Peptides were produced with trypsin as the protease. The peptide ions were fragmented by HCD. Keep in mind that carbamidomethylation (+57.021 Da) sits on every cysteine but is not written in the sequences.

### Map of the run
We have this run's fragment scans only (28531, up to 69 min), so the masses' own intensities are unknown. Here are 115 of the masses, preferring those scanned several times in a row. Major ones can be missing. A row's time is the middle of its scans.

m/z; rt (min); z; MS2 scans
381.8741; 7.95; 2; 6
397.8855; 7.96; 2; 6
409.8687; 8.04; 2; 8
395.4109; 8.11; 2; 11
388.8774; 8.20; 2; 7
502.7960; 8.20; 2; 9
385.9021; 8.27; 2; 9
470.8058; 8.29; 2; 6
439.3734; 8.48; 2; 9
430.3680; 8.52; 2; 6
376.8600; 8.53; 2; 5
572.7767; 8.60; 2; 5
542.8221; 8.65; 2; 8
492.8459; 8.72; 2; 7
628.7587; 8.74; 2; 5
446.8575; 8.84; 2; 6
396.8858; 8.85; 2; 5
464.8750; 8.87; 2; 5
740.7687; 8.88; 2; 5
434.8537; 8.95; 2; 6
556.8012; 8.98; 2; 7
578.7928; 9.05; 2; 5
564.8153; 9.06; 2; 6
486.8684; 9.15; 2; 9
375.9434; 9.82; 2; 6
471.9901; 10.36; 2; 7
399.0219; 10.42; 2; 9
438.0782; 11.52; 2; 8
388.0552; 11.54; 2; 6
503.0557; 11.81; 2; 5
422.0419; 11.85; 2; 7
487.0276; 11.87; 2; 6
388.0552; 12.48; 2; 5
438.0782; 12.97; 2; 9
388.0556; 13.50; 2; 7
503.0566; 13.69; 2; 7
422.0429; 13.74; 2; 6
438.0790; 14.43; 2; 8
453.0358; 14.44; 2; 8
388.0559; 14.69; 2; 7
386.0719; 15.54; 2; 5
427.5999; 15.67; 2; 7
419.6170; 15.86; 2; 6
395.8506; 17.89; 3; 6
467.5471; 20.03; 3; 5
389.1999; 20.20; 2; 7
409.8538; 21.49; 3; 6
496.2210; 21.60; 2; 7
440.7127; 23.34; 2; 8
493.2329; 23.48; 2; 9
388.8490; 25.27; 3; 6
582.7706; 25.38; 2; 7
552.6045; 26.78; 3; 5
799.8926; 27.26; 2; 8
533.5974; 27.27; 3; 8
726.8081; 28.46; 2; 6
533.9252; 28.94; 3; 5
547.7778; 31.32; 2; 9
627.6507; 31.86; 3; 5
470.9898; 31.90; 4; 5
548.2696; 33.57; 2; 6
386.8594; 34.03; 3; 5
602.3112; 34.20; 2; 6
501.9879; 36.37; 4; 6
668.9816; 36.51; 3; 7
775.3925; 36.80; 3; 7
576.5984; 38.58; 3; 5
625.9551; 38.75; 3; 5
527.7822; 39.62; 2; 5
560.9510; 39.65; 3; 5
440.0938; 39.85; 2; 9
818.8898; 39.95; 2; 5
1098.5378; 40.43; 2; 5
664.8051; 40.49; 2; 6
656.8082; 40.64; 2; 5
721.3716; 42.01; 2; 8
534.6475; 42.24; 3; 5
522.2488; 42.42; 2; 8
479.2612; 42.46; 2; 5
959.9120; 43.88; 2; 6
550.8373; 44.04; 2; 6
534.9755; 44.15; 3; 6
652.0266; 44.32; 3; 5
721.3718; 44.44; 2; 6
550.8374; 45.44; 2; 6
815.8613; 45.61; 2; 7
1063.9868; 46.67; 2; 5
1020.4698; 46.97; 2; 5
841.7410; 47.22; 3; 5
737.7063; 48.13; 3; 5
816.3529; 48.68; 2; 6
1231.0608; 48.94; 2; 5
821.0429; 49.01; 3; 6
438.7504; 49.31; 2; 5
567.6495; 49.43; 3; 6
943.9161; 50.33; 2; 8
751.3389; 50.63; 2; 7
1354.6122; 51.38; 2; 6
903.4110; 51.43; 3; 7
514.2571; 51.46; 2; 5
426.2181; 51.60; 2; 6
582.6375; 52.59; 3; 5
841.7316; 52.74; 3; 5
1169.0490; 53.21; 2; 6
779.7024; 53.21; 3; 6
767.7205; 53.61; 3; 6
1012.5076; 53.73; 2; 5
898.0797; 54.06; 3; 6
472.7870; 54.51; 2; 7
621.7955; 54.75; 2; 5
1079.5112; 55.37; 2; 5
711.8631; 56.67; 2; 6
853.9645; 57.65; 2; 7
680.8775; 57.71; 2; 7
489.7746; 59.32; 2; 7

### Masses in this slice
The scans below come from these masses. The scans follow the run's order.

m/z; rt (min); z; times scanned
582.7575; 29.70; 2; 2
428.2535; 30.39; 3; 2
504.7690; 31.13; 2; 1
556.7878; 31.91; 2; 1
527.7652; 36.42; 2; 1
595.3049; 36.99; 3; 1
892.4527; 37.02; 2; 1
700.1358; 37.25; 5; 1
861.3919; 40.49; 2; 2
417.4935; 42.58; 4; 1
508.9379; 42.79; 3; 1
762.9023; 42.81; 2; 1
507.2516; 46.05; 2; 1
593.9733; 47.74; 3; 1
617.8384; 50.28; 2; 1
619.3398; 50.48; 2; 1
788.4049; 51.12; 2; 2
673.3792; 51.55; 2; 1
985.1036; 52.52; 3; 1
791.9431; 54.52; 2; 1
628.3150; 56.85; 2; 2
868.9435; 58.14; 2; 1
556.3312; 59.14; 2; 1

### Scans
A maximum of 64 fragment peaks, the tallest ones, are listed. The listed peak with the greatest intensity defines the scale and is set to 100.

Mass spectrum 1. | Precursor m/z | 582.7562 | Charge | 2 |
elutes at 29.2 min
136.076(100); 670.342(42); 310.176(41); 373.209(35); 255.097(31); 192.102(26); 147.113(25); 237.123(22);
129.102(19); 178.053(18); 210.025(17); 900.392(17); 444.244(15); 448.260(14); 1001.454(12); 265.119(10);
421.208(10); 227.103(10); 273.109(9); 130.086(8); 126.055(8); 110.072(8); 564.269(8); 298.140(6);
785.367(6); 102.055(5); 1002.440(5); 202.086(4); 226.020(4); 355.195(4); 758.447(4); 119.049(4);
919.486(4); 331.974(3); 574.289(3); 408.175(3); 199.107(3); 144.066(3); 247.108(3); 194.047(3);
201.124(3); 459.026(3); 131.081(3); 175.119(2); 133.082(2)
Peptide: YTDDPEAPEK 99%
What each peak is: 102.06: imm. E | 129.10: y1-H2O | 130.09: y1-NH3 | 136.08: imm. Y | 147.11: y1 | 199.11: int(PE-CO) | 227.10: int(PE) | 237.12: a2 | 247.11: b2-H2O | 265.12: b2 | 298.14: int(PEA) | 355.20: y3-H2O | 373.21: y3 | 444.24: y4 | 670.34: y6 | 785.37: y7 | 900.39: y8

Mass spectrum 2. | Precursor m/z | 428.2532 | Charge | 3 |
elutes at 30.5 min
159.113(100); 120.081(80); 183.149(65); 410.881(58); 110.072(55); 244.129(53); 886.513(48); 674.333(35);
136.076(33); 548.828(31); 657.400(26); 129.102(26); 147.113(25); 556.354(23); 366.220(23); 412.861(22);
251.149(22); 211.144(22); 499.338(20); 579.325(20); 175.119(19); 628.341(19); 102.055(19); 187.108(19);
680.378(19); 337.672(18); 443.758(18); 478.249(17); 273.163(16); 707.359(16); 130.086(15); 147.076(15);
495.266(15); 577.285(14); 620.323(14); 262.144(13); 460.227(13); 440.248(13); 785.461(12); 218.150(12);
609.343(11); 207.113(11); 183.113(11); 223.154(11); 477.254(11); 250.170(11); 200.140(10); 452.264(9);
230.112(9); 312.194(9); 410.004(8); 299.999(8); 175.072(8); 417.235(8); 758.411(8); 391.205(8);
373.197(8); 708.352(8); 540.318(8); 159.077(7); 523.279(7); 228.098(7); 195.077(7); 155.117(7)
Peptide: SVPITQTGPVRK 99%
What each peak is: 129.10: y1-H2O | 130.09: y1-NH3 | 147.11: y1 | 159.11: a2 | 187.11: b2 | 250.17: y4++ | 312.19: int(PIT) | 366.22: y10+++ | 440.25: int(PITQ) | 443.76: y8++ | 499.34: y4 | 540.32: y10-NH3++ | 548.83: y10++ | 556.35: y5 | 657.40: y6 | 785.46: y7 | 886.51: y8

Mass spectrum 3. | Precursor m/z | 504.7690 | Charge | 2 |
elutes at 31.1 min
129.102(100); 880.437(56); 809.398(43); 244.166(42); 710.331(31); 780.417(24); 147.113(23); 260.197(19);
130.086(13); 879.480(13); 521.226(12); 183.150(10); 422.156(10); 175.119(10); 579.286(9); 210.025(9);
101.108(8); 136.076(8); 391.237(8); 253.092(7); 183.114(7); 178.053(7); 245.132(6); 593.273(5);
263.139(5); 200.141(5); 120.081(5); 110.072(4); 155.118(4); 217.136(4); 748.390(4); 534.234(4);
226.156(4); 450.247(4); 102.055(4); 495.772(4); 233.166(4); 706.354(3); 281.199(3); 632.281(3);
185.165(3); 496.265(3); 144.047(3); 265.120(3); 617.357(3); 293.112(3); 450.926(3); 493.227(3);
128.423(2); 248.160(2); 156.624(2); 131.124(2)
Peptide: KAVMEQFR 99%
What each peak is: 101.11: a1 | 102.06: imm. E | 120.08: imm. F | 175.12: y1 | 183.11: b2-NH3 | 200.14: b2 | 281.20: b3-H2O | 450.25: y3 | 579.29: y4 | 710.33: y5 | 809.40: y6 | 880.44: y7
Further peaks fit a co-eluting peptide: KVYEEVIK [z=2] - 147.11: y1 | 260.20: y2 | 391.24: b3 | 748.39: b6 | 780.42: y6 | 879.48: y7

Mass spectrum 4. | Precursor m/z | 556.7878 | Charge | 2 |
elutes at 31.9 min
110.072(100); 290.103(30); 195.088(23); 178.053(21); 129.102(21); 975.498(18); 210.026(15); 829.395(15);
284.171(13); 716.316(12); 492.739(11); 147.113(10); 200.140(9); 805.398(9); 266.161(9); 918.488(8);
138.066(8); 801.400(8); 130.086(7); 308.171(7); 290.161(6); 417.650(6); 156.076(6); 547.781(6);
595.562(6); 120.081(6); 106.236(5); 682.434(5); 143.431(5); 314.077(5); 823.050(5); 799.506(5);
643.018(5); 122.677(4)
Peptide: HGLFTCIHK 99%
What each peak is: 110.07: imm. H | 120.08: imm. F | 129.10: y1-H2O | 130.09: y1-NH3 | 147.11: y1 | 195.09: b2 | 266.16: y2-H2O | 284.17: y2 | 290.16: b3-H2O | 308.17: b3 | 547.78: precursor-H2O++ | 716.32: b6 | 801.40: a7 | 805.40: y6 | 829.40: b7 | 918.49: y7 | 975.50: y8

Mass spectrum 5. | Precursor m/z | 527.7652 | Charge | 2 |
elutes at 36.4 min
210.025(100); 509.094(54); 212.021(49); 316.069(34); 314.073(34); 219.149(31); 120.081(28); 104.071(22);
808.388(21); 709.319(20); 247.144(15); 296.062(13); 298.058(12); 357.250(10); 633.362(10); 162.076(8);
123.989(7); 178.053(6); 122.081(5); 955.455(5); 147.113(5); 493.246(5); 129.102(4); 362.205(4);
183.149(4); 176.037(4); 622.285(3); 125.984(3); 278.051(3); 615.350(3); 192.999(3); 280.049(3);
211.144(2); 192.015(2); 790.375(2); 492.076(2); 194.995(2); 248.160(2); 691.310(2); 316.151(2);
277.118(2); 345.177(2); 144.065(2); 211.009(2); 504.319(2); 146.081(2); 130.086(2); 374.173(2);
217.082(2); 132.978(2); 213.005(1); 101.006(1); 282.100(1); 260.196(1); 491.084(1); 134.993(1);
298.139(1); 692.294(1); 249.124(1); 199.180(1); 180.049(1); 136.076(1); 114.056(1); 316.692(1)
Peptide: VFVSEMNTK 99%
What each peak is: 120.08: imm. F | 129.10: y1-H2O | 130.09: y1-NH3 | 147.11: y1 | 219.15: a2 | 247.14: b2 | 248.16: y2 | 298.14: int(VSE-H2O) | 316.15: int(VSE) | 345.18: y3-NH3 | 362.21: y3 | 493.25: y4 | 622.29: y5 | 691.31: y6-H2O | 692.29: y6-NH3 | 709.32: y6 | 790.38: y7-H2O | 808.39: y7 | 955.46: y8

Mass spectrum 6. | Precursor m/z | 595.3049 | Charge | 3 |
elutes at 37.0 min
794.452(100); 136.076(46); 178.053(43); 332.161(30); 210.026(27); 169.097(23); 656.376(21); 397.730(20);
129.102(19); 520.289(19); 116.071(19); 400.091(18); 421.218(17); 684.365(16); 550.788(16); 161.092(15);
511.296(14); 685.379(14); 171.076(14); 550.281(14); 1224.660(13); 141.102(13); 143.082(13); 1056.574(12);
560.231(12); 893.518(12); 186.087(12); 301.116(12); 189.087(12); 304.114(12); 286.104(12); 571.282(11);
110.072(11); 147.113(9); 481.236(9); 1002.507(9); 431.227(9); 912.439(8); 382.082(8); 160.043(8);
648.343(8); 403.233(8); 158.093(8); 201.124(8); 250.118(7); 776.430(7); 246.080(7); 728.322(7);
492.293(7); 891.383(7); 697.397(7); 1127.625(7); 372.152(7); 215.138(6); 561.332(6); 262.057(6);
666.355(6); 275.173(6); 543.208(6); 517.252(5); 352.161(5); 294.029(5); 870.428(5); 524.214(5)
Peptide: STDANAPAYVPSVHVQK 99%
What each peak is: 110.07: imm. H | 129.10: y1-H2O | 136.08: imm. Y | 141.10: int(AP-CO) | 147.11: y1 | 158.09: int(AN-CO) | 161.09: a2 | 169.10: int(AP) | 171.08: b2-H2O | 186.09: int(AN) | 189.09: b2 | 275.17: y2 | 286.10: b3-H2O | 301.12: int(DAN) | 304.11: b3 | 332.16: int(PAY) | 372.15: int(DANA) | 397.73: y7++ | 421.22: int(PSVH) | 431.23: int(PAYV) | 511.30: y4 | 520.29: y9-NH3++ | 543.21: b6-NH3 | 560.23: b6 | 648.34: int(PSVHVQ) | 697.40: y6 | 728.32: b8 | 794.45: y7 | 891.38: b9 | 893.52: y8 | 1056.57: y9 | 1127.63: y10 | 1224.66: y11

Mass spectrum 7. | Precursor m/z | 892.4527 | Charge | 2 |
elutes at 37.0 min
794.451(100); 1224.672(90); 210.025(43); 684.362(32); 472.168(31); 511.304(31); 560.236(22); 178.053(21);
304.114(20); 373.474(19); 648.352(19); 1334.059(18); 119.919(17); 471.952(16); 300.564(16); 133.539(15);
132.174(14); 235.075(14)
The same neutral mass as scan 6, in a different charge state and at about the same time. Shared peaks include that scan's b3, b6, y4, y7 and y11.
Peptide: STDANAPAYVPSVHVQK 90%
What each peak is: 304.11: b3 | 472.17: b5-NH3 | 511.30: y4 | 560.24: b6 | 648.35: y12++ | 794.45: y7 | 1224.67: y11

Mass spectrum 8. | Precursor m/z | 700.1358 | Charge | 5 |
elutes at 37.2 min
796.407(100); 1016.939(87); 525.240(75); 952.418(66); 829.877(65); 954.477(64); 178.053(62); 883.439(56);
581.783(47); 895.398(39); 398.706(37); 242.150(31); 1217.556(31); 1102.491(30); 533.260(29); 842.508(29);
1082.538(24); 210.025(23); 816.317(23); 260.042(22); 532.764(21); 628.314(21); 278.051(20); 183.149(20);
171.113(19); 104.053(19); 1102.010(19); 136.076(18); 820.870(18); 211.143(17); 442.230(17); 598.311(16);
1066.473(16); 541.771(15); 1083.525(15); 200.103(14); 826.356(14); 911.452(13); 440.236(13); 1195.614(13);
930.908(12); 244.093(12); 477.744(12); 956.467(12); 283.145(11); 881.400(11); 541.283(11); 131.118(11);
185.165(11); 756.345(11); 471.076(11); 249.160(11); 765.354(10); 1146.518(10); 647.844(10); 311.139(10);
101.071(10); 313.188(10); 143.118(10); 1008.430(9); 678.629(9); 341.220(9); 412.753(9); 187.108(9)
Peptide: no confident match

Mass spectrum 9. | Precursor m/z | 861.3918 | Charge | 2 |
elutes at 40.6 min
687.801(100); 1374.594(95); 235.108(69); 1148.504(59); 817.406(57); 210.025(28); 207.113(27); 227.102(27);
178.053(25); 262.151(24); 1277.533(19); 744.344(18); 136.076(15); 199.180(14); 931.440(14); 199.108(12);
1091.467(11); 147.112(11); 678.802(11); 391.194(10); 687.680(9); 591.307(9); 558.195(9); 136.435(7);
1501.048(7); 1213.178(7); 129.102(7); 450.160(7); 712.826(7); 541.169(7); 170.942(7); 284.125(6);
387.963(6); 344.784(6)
Peptide: YALPEGCNPETVESR 99%
What each peak is: 136.08: imm. Y | 199.11: int(PE-CO) | 207.11: a2 | 227.10: int(PE) | 235.11: b2 | 262.15: y2 | 284.13: int(PEG) | 391.19: y3 | 558.20: int(PEGCN) | 591.31: y5 | 678.80: y12-H2O++ | 687.80: y12++ | 744.34: y13++ | 817.41: y7 | 931.44: y8 | 1148.50: y10 | 1277.53: y11 | 1374.59: y12

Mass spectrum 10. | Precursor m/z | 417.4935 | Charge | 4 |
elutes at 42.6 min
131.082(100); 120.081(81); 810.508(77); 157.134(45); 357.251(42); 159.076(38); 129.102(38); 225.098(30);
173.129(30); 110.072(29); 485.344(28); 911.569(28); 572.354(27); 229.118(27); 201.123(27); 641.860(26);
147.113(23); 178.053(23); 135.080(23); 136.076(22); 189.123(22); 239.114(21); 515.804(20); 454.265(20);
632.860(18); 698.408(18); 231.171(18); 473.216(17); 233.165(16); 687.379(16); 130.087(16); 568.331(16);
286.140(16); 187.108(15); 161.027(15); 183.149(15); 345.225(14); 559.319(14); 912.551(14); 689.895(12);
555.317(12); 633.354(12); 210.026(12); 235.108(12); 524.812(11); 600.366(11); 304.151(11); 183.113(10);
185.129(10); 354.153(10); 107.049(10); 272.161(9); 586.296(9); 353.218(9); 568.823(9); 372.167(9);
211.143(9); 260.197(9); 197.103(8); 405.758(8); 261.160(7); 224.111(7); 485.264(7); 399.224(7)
Peptide: LSALFSHTPLDKPLK 99%
What each peak is: 110.07: imm. H | 120.08: imm. F | 129.10: y1-H2O | 130.09: y1-NH3 | 131.08: int(SA-CO) | 147.11: y1 | 157.13: int(AL-CO) | 159.08: int(SA) | 173.13: a2 | 183.11: b2-H2O | 183.15: int(PL-CO) | 185.13: int(AL) | 197.10: int(SH-CO) | 201.12: b2 | 211.14: int(PL) | 225.10: int(SH) | 229.12: int(LD) | 233.17: int(LF-CO) | 235.11: int(FS) | 239.11: int(HT) | 260.20: y2 | 261.16: int(LF) | 272.16: b3 | 357.25: y3 | 372.17: int(FSH) | 405.76: y7++ | 454.27: int(PLDK) | 473.22: int(FSHT) | 485.34: y4 | 515.80: y9-H2O++ | 524.81: y9++ | 559.32: y10-H2O++ | 568.33: y10++ | 600.37: y5 | 632.86: y11-H2O++ | 633.35: y11-NH3++ | 641.86: y11++ | 689.90: y12-NH3++ | 698.41: y12++ | 810.51: y7

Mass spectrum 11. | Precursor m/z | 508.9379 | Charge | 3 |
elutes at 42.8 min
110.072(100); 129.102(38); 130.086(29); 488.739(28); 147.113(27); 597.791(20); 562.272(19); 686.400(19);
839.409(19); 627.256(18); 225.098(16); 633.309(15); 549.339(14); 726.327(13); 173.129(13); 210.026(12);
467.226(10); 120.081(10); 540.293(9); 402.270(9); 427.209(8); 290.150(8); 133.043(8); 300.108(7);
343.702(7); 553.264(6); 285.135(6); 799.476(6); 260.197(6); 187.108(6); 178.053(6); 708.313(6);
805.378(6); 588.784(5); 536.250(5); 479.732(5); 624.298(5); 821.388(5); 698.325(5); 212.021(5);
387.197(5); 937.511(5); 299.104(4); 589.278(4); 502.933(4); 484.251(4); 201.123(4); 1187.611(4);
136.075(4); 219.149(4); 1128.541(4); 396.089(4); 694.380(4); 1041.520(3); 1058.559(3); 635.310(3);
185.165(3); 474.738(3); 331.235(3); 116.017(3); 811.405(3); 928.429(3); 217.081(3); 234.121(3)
Peptide: HSIECVIHFAALK 99%
What each peak is: 110.07: imm. H | 120.08: imm. F | 129.10: y1-H2O | 130.09: y1-NH3 | 133.04: imm. C(cam) | 147.11: y1 | 173.13: int(SI-CO) | 201.12: int(SI) | 225.10: b2 | 260.20: y2 | 285.14: int(HF) | 290.15: int(FAA) | 331.24: y3 | 343.70: y6++ | 402.27: y4 | 427.21: int(HFAA) | 467.23: b4 | 479.73: b8-H2O++ | 488.74: b8++ | 502.93: precursor-H2O+++ | 549.34: y5 | 553.26: b9-H2O++ | 562.27: b9++ | 588.78: b10-H2O++ | 597.79: b10++ | 624.30: b11-H2O++ | 627.26: b5 | 633.31: b11++ | 686.40: y6 | 694.38: y12++ | 698.33: a6 | 708.31: b6-H2O | 726.33: b6 | 799.48: y7 | 839.41: b7 | 1187.61: y10

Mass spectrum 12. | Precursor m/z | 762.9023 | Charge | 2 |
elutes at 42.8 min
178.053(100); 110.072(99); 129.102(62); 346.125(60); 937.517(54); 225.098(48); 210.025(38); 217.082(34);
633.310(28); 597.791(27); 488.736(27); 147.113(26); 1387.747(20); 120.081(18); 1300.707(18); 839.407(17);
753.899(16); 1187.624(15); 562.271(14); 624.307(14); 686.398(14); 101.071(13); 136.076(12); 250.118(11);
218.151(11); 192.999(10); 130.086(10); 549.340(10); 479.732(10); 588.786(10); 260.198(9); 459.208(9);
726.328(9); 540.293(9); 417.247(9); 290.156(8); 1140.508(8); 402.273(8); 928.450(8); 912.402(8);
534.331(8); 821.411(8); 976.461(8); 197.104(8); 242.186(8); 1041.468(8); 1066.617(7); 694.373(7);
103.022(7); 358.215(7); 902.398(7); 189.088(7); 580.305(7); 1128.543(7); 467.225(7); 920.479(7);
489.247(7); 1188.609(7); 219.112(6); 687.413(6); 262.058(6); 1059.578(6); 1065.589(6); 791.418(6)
Same neutral mass as scan 11, at another charge and at about the same time. Recurring here: scan 11's b11++, y1, y2, y4, y5, y6, y10 and y12++.
Peptide: HSIECVIHFAALK 99%
What each peak is: 110.07: imm. H | 120.08: imm. F | 129.10: y1-H2O | 130.09: y1-NH3 | 147.11: y1 | 197.10: a2 | 219.11: int(FA) | 225.10: b2 | 242.19: y2-H2O | 260.20: y2 | 402.27: y4 | 467.23: b4 | 479.73: b8-H2O++ | 488.74: b8++ | 549.34: y5 | 562.27: b9++ | 588.79: b10-H2O++ | 597.79: b10++ | 624.31: b11-H2O++ | 633.31: b11++ | 686.40: y6 | 694.37: y12++ | 726.33: b6 | 753.90: precursor-H2O++ | 839.41: b7 | 976.46: b8 | 1187.62: y10 | 1300.71: y11 | 1387.75: y12

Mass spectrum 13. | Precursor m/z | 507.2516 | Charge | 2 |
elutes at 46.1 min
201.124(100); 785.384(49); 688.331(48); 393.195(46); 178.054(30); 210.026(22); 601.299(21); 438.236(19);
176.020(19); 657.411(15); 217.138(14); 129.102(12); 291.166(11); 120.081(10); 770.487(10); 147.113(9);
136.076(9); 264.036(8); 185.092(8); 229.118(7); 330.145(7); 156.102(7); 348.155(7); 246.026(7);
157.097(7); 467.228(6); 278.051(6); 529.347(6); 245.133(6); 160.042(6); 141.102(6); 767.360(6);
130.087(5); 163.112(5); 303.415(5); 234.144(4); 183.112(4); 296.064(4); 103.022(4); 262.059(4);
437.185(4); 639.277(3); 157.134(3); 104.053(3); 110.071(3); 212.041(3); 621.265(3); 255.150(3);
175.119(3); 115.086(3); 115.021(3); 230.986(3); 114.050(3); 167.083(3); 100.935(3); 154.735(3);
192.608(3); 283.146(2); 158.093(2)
Peptide: DIPSYFGSK 99%
What each peak is: 120.08: imm. F | 129.10: y1-H2O | 130.09: y1-NH3 | 136.08: imm. Y | 147.11: y1 | 157.10: int(PS-CO) | 167.08: int(PS-H2O) | 185.09: int(PS) | 201.12: a2 | 229.12: b2 | 234.14: y2 | 291.17: y3 | 330.15: int(PSY-H2O) | 348.16: int(PSY) | 393.20: y7++ | 438.24: y4 | 601.30: y5 | 639.28: int(PSYFGS) | 688.33: y6 | 785.38: y7

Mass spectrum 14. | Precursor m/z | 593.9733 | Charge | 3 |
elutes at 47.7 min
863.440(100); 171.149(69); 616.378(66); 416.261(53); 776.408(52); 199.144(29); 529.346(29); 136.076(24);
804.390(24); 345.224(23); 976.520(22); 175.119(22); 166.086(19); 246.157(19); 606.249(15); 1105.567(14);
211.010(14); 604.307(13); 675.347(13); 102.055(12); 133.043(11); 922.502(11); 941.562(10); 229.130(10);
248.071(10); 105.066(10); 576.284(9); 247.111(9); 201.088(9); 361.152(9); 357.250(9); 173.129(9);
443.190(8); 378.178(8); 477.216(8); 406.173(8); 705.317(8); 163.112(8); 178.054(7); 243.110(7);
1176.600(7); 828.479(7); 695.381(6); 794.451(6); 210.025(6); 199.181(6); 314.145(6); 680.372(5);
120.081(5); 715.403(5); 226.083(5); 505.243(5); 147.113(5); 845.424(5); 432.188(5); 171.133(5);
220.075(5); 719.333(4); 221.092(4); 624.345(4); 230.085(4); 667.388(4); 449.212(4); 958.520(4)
Peptide: VVYGGGAAEISCSLAVAR 99%
What each peak is: 102.06: imm. E | 133.04: imm. C(cam) | 136.08: imm. Y | 171.15: a2 | 175.12: y1 | 199.14: b2 | 201.09: int(AE) | 220.08: int(SC-CO) | 221.09: int(YG) | 229.13: y2-NH3 | 243.11: int(GGGA) | 246.16: y2 | 248.07: int(SC) | 345.22: y3 | 361.15: int(ISC) | 416.26: y4 | 432.19: int(CSLA) | 529.35: y5 | 604.31: b7 | 616.38: y6 | 675.35: b8 | 776.41: y7 | 804.39: b9 | 845.42: y8-H2O | 863.44: y8 | 958.52: y9-H2O | 976.52: y9 | 1105.57: y10 | 1176.60: y11

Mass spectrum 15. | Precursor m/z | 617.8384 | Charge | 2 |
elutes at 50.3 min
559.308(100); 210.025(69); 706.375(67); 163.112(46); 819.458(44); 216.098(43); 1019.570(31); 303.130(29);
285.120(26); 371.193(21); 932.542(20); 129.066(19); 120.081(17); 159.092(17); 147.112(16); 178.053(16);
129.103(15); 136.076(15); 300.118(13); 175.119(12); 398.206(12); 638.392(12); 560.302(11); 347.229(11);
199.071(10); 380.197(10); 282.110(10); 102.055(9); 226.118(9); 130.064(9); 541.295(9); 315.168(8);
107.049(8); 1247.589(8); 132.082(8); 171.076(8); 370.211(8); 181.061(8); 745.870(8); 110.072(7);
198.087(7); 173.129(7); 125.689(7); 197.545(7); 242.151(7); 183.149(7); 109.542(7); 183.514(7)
Peptide: TNSLLFPDSIK 99%
What each peak is: 120.08: imm. F | 129.10: y1-H2O | 147.11: y1 | 198.09: b2-H2O | 199.07: b2-NH3 | 216.10: b2 | 282.11: int(PDS-H2O) | 285.12: b3-H2O | 300.12: int(PDS) | 303.13: b3 | 315.17: int(NSL) | 347.23: y3 | 398.21: b4-H2O | 541.30: y5-H2O | 559.31: y5 | 706.38: y6 | 819.46: y7 | 932.54: y8 | 1019.57: y9

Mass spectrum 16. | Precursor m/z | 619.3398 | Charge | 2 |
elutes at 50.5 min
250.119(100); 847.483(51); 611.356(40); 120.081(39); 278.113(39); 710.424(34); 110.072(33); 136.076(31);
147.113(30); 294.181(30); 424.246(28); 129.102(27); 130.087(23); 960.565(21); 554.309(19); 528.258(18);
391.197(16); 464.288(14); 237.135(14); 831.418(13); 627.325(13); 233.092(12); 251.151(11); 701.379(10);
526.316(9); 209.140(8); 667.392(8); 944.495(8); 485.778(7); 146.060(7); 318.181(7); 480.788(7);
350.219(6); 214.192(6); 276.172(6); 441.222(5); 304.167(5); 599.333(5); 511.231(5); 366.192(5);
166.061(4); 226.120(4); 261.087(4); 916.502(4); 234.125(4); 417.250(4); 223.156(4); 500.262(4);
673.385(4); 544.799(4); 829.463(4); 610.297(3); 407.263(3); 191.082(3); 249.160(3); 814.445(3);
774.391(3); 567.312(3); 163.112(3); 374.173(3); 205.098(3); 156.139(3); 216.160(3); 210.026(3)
Peptide: NYIHVFGLFK 99%
What each peak is: 110.07: imm. H | 120.08: imm. F | 129.10: y1-H2O | 130.09: y1-NH3 | 136.08: imm. Y | 147.11: y1 | 205.10: int(FG) | 209.14: int(HV-CO) | 223.16: int(IH-CO) | 237.14: int(HV) | 250.12: a2 | 251.15: int(IH) | 261.09: b2-NH3 | 276.17: y2-H2O | 278.11: b2 | 294.18: y2 | 304.17: int(VFG) | 318.18: int(FGL) | 350.22: int(IHV) | 374.17: b3-NH3 | 391.20: b3 | 407.26: y3 | 417.25: int(VFGL) | 424.25: y7++ | 441.22: int(HVFG) | 464.29: y4 | 480.79: y8++ | 500.26: a4 | 511.23: b4-NH3 | 528.26: b4 | 599.33: a5 | 610.30: b5-NH3 | 611.36: y5 | 627.33: b5 | 710.42: y6 | 774.39: b6 | 831.42: b7 | 847.48: y7 | 916.50: a8 | 944.50: b8 | 960.57: y8

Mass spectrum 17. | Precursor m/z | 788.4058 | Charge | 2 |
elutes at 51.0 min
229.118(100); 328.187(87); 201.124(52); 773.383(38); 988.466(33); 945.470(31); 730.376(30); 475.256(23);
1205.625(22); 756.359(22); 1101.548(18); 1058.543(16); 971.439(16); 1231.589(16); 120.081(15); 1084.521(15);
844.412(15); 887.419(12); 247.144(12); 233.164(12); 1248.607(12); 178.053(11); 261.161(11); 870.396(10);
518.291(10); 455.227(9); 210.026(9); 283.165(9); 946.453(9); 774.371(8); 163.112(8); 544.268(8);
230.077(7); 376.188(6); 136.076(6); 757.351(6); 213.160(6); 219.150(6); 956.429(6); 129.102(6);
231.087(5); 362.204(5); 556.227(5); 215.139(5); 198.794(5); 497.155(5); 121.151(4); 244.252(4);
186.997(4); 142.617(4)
Peptide: DLVFITNPDQR[Deamidated]EK 90%; DLVFITNPDQ[Deamidated]REK 5%
What each peak is, assuming the first: 120.08: imm. F | 129.10: y1-H2O | 201.12: a2 | 213.16: int(LV) | 215.14: int(IT) | 219.15: int(VF-CO) | 229.12: b2 | 233.16: int(FI-CO) | 247.14: int(VF) | 261.16: int(FI) | 328.19: b3 | 362.20: int(FIT) | 475.26: b4 | 544.27: y4-NH3 | 756.36: y6-NH3 | 773.38: y6 | 870.40: y7-NH3 | 887.42: y7 | 971.44: y8-NH3 | 988.47: y8 | 1084.52: y9-NH3 | 1101.55: y9 | 1231.59: y10-NH3 | 1248.61: y10

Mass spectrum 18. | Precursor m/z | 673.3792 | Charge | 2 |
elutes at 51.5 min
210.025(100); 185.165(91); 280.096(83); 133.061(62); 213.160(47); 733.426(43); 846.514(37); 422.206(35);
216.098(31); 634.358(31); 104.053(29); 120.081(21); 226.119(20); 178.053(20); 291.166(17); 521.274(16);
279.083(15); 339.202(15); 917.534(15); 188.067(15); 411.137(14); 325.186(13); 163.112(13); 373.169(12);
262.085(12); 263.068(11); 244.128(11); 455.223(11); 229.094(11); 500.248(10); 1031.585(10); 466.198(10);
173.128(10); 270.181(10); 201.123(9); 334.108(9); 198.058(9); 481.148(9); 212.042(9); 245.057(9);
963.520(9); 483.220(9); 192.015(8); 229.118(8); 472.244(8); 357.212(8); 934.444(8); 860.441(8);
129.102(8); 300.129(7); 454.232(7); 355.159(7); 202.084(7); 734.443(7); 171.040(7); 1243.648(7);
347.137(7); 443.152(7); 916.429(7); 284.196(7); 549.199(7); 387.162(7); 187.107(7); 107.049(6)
Peptide: LSNNALVLVMGSK 99%
What each peak is: 104.05: imm. M | 129.10: y1-H2O | 173.13: a2 | 201.12: b2 | 284.20: int(ALV) | 291.17: y3 | 300.13: int(NNA) | 387.16: int(SNNA) | 422.21: y4 | 483.22: b5-NH3 | 500.25: b5 | 521.27: y5 | 634.36: y6 | 733.43: y7 | 846.51: y8 | 1031.59: y10

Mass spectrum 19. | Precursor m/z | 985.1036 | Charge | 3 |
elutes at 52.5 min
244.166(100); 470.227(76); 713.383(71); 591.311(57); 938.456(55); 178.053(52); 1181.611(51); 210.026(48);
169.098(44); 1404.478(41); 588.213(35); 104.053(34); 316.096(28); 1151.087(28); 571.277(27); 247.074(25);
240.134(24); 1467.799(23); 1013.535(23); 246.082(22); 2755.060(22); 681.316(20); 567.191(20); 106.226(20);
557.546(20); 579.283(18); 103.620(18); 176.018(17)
Peptide: [Acetyl]-MMDCVEETNHDPLSAPAAQTPGSIDPK 60%
What each peak is: 104.05: imm. M | 240.13: int(APA) | 244.17: y2 | 470.23: int(PGSID) | 591.31: y12++ | 713.38: y7 | 1013.54: y10 | 1181.61: y12 | 1404.48: b11

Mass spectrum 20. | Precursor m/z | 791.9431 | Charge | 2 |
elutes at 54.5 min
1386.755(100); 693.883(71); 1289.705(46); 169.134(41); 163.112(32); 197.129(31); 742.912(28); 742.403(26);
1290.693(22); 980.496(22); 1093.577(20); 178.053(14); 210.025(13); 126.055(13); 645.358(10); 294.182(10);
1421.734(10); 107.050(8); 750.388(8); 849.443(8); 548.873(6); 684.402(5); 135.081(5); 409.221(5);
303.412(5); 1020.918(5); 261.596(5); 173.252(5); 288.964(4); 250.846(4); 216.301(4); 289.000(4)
Peptide: VPPPVIMVQNVSFR 99%
What each peak is: 169.13: a2 | 197.13: b2 | 294.18: b3 | 409.22: y3 | 645.36: y11++ | 693.88: y12++ | 742.40: y13++ | 750.39: y6 | 849.44: y7 | 980.50: y8 | 1093.58: y9 | 1289.71: y11 | 1386.76: y12

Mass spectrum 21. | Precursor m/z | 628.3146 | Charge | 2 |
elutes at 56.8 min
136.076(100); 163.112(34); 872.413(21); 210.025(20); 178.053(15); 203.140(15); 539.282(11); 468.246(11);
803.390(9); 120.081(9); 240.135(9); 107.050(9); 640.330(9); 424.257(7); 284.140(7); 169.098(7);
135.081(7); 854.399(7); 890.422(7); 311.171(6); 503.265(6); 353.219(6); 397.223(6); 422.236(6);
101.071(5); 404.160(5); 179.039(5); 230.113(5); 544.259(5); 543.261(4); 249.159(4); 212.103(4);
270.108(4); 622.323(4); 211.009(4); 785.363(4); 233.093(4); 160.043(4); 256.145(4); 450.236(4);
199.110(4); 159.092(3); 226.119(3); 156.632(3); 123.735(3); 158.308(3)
Peptide: APAALDTYSYLA 99%
What each peak is: 136.08: imm. Y | 169.10: b2 | 203.14: y2 | 240.14: b3 | 311.17: b4 | 353.22: int(PAAL) | 424.26: b5 | 468.25: int(PAALD) | 539.28: b6 | 622.32: b7-H2O | 640.33: b7 | 803.39: b8 | 872.41: b9-H2O | 890.42: b9

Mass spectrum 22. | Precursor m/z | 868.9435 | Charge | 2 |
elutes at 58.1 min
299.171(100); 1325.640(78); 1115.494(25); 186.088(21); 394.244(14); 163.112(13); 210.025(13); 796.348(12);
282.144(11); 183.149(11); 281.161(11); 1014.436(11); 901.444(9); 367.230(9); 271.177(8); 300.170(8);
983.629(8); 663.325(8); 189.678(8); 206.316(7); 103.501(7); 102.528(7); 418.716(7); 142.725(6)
Peptide: QGLLPLTFANAADYDK 90%
What each peak is: 186.09: b2 | 271.18: a3 | 281.16: b3-H2O | 282.14: b3-NH3 | 299.17: b3 | 394.24: b4-H2O | 663.33: y12++ | 796.35: y7 | 1014.44: y9 | 1115.49: y10 | 1325.64: y12

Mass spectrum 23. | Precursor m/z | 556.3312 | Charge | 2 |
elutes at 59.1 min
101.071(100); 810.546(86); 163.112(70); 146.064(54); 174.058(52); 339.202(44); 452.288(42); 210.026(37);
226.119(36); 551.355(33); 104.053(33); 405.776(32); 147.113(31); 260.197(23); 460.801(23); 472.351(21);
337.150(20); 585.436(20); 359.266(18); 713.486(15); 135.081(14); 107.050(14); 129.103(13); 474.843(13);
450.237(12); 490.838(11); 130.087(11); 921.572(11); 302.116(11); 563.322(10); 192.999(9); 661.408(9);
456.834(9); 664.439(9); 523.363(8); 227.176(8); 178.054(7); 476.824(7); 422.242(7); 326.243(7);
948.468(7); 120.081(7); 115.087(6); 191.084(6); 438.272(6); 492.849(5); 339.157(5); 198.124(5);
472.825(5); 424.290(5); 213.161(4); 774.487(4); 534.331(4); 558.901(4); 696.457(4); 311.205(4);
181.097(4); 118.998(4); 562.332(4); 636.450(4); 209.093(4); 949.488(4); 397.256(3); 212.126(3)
Peptide: [Acetyl]-MQPQILVLK 99%
What each peak is: 101.07: imm. Q | 104.05: imm. M | 129.10: y1-H2O | 130.09: y1-NH3 | 146.06: a1 | 147.11: y1 | 174.06: b1 | 260.20: y2 | 302.12: b2 | 326.24: int(ILV) | 339.20: int(PQI) | 359.27: y3 | 405.78: y7++ | 452.29: int(PQIL) | 472.35: y4 | 551.36: int(PQILV) | 585.44: y5 | 664.44: int(PQILVL) | 696.46: y6-NH3 | 713.49: y6 | 810.55: y7 | 921.57: y8-NH3

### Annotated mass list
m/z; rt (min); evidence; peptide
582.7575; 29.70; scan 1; YTDDPEAPEK
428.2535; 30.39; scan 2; SVPITQTGPVRK
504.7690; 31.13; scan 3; KAVMEQFR
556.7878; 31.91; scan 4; HGLFTCIHK
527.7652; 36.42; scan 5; VFVSEMNTK
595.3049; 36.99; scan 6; STDANAPAYVPSVHVQK
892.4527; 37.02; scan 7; STDANAPAYVPSVHVQK
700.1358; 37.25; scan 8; not assigned
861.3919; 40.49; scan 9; YALPEGCNPETVESR
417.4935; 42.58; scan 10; LSALFSHTPLDKPLK
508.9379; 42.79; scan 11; HSIECVIHFAALK
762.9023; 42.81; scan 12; HSIECVIHFAALK
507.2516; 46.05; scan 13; DIPSYFGSK
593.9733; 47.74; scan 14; VVYGGGAAEISCSLAVAR
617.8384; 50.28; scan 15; TNSLLFPDSIK
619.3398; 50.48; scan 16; NYIHVFGLFK
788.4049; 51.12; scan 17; DLVFITNPDQR[Deamidated]EK (site uncertain)
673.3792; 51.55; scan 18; LSNNALVLVMGSK
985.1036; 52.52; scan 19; [Acetyl]-MMDCVEETNHDPLSAPAAQTPGSIDPK (uncertain)
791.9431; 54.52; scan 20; VPPPVIMVQNVSFR
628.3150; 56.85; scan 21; APAALDTYSYLA
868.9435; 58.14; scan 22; QGLLPLTFANAADYDK
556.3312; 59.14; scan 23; [Acetyl]-MQPQILVLK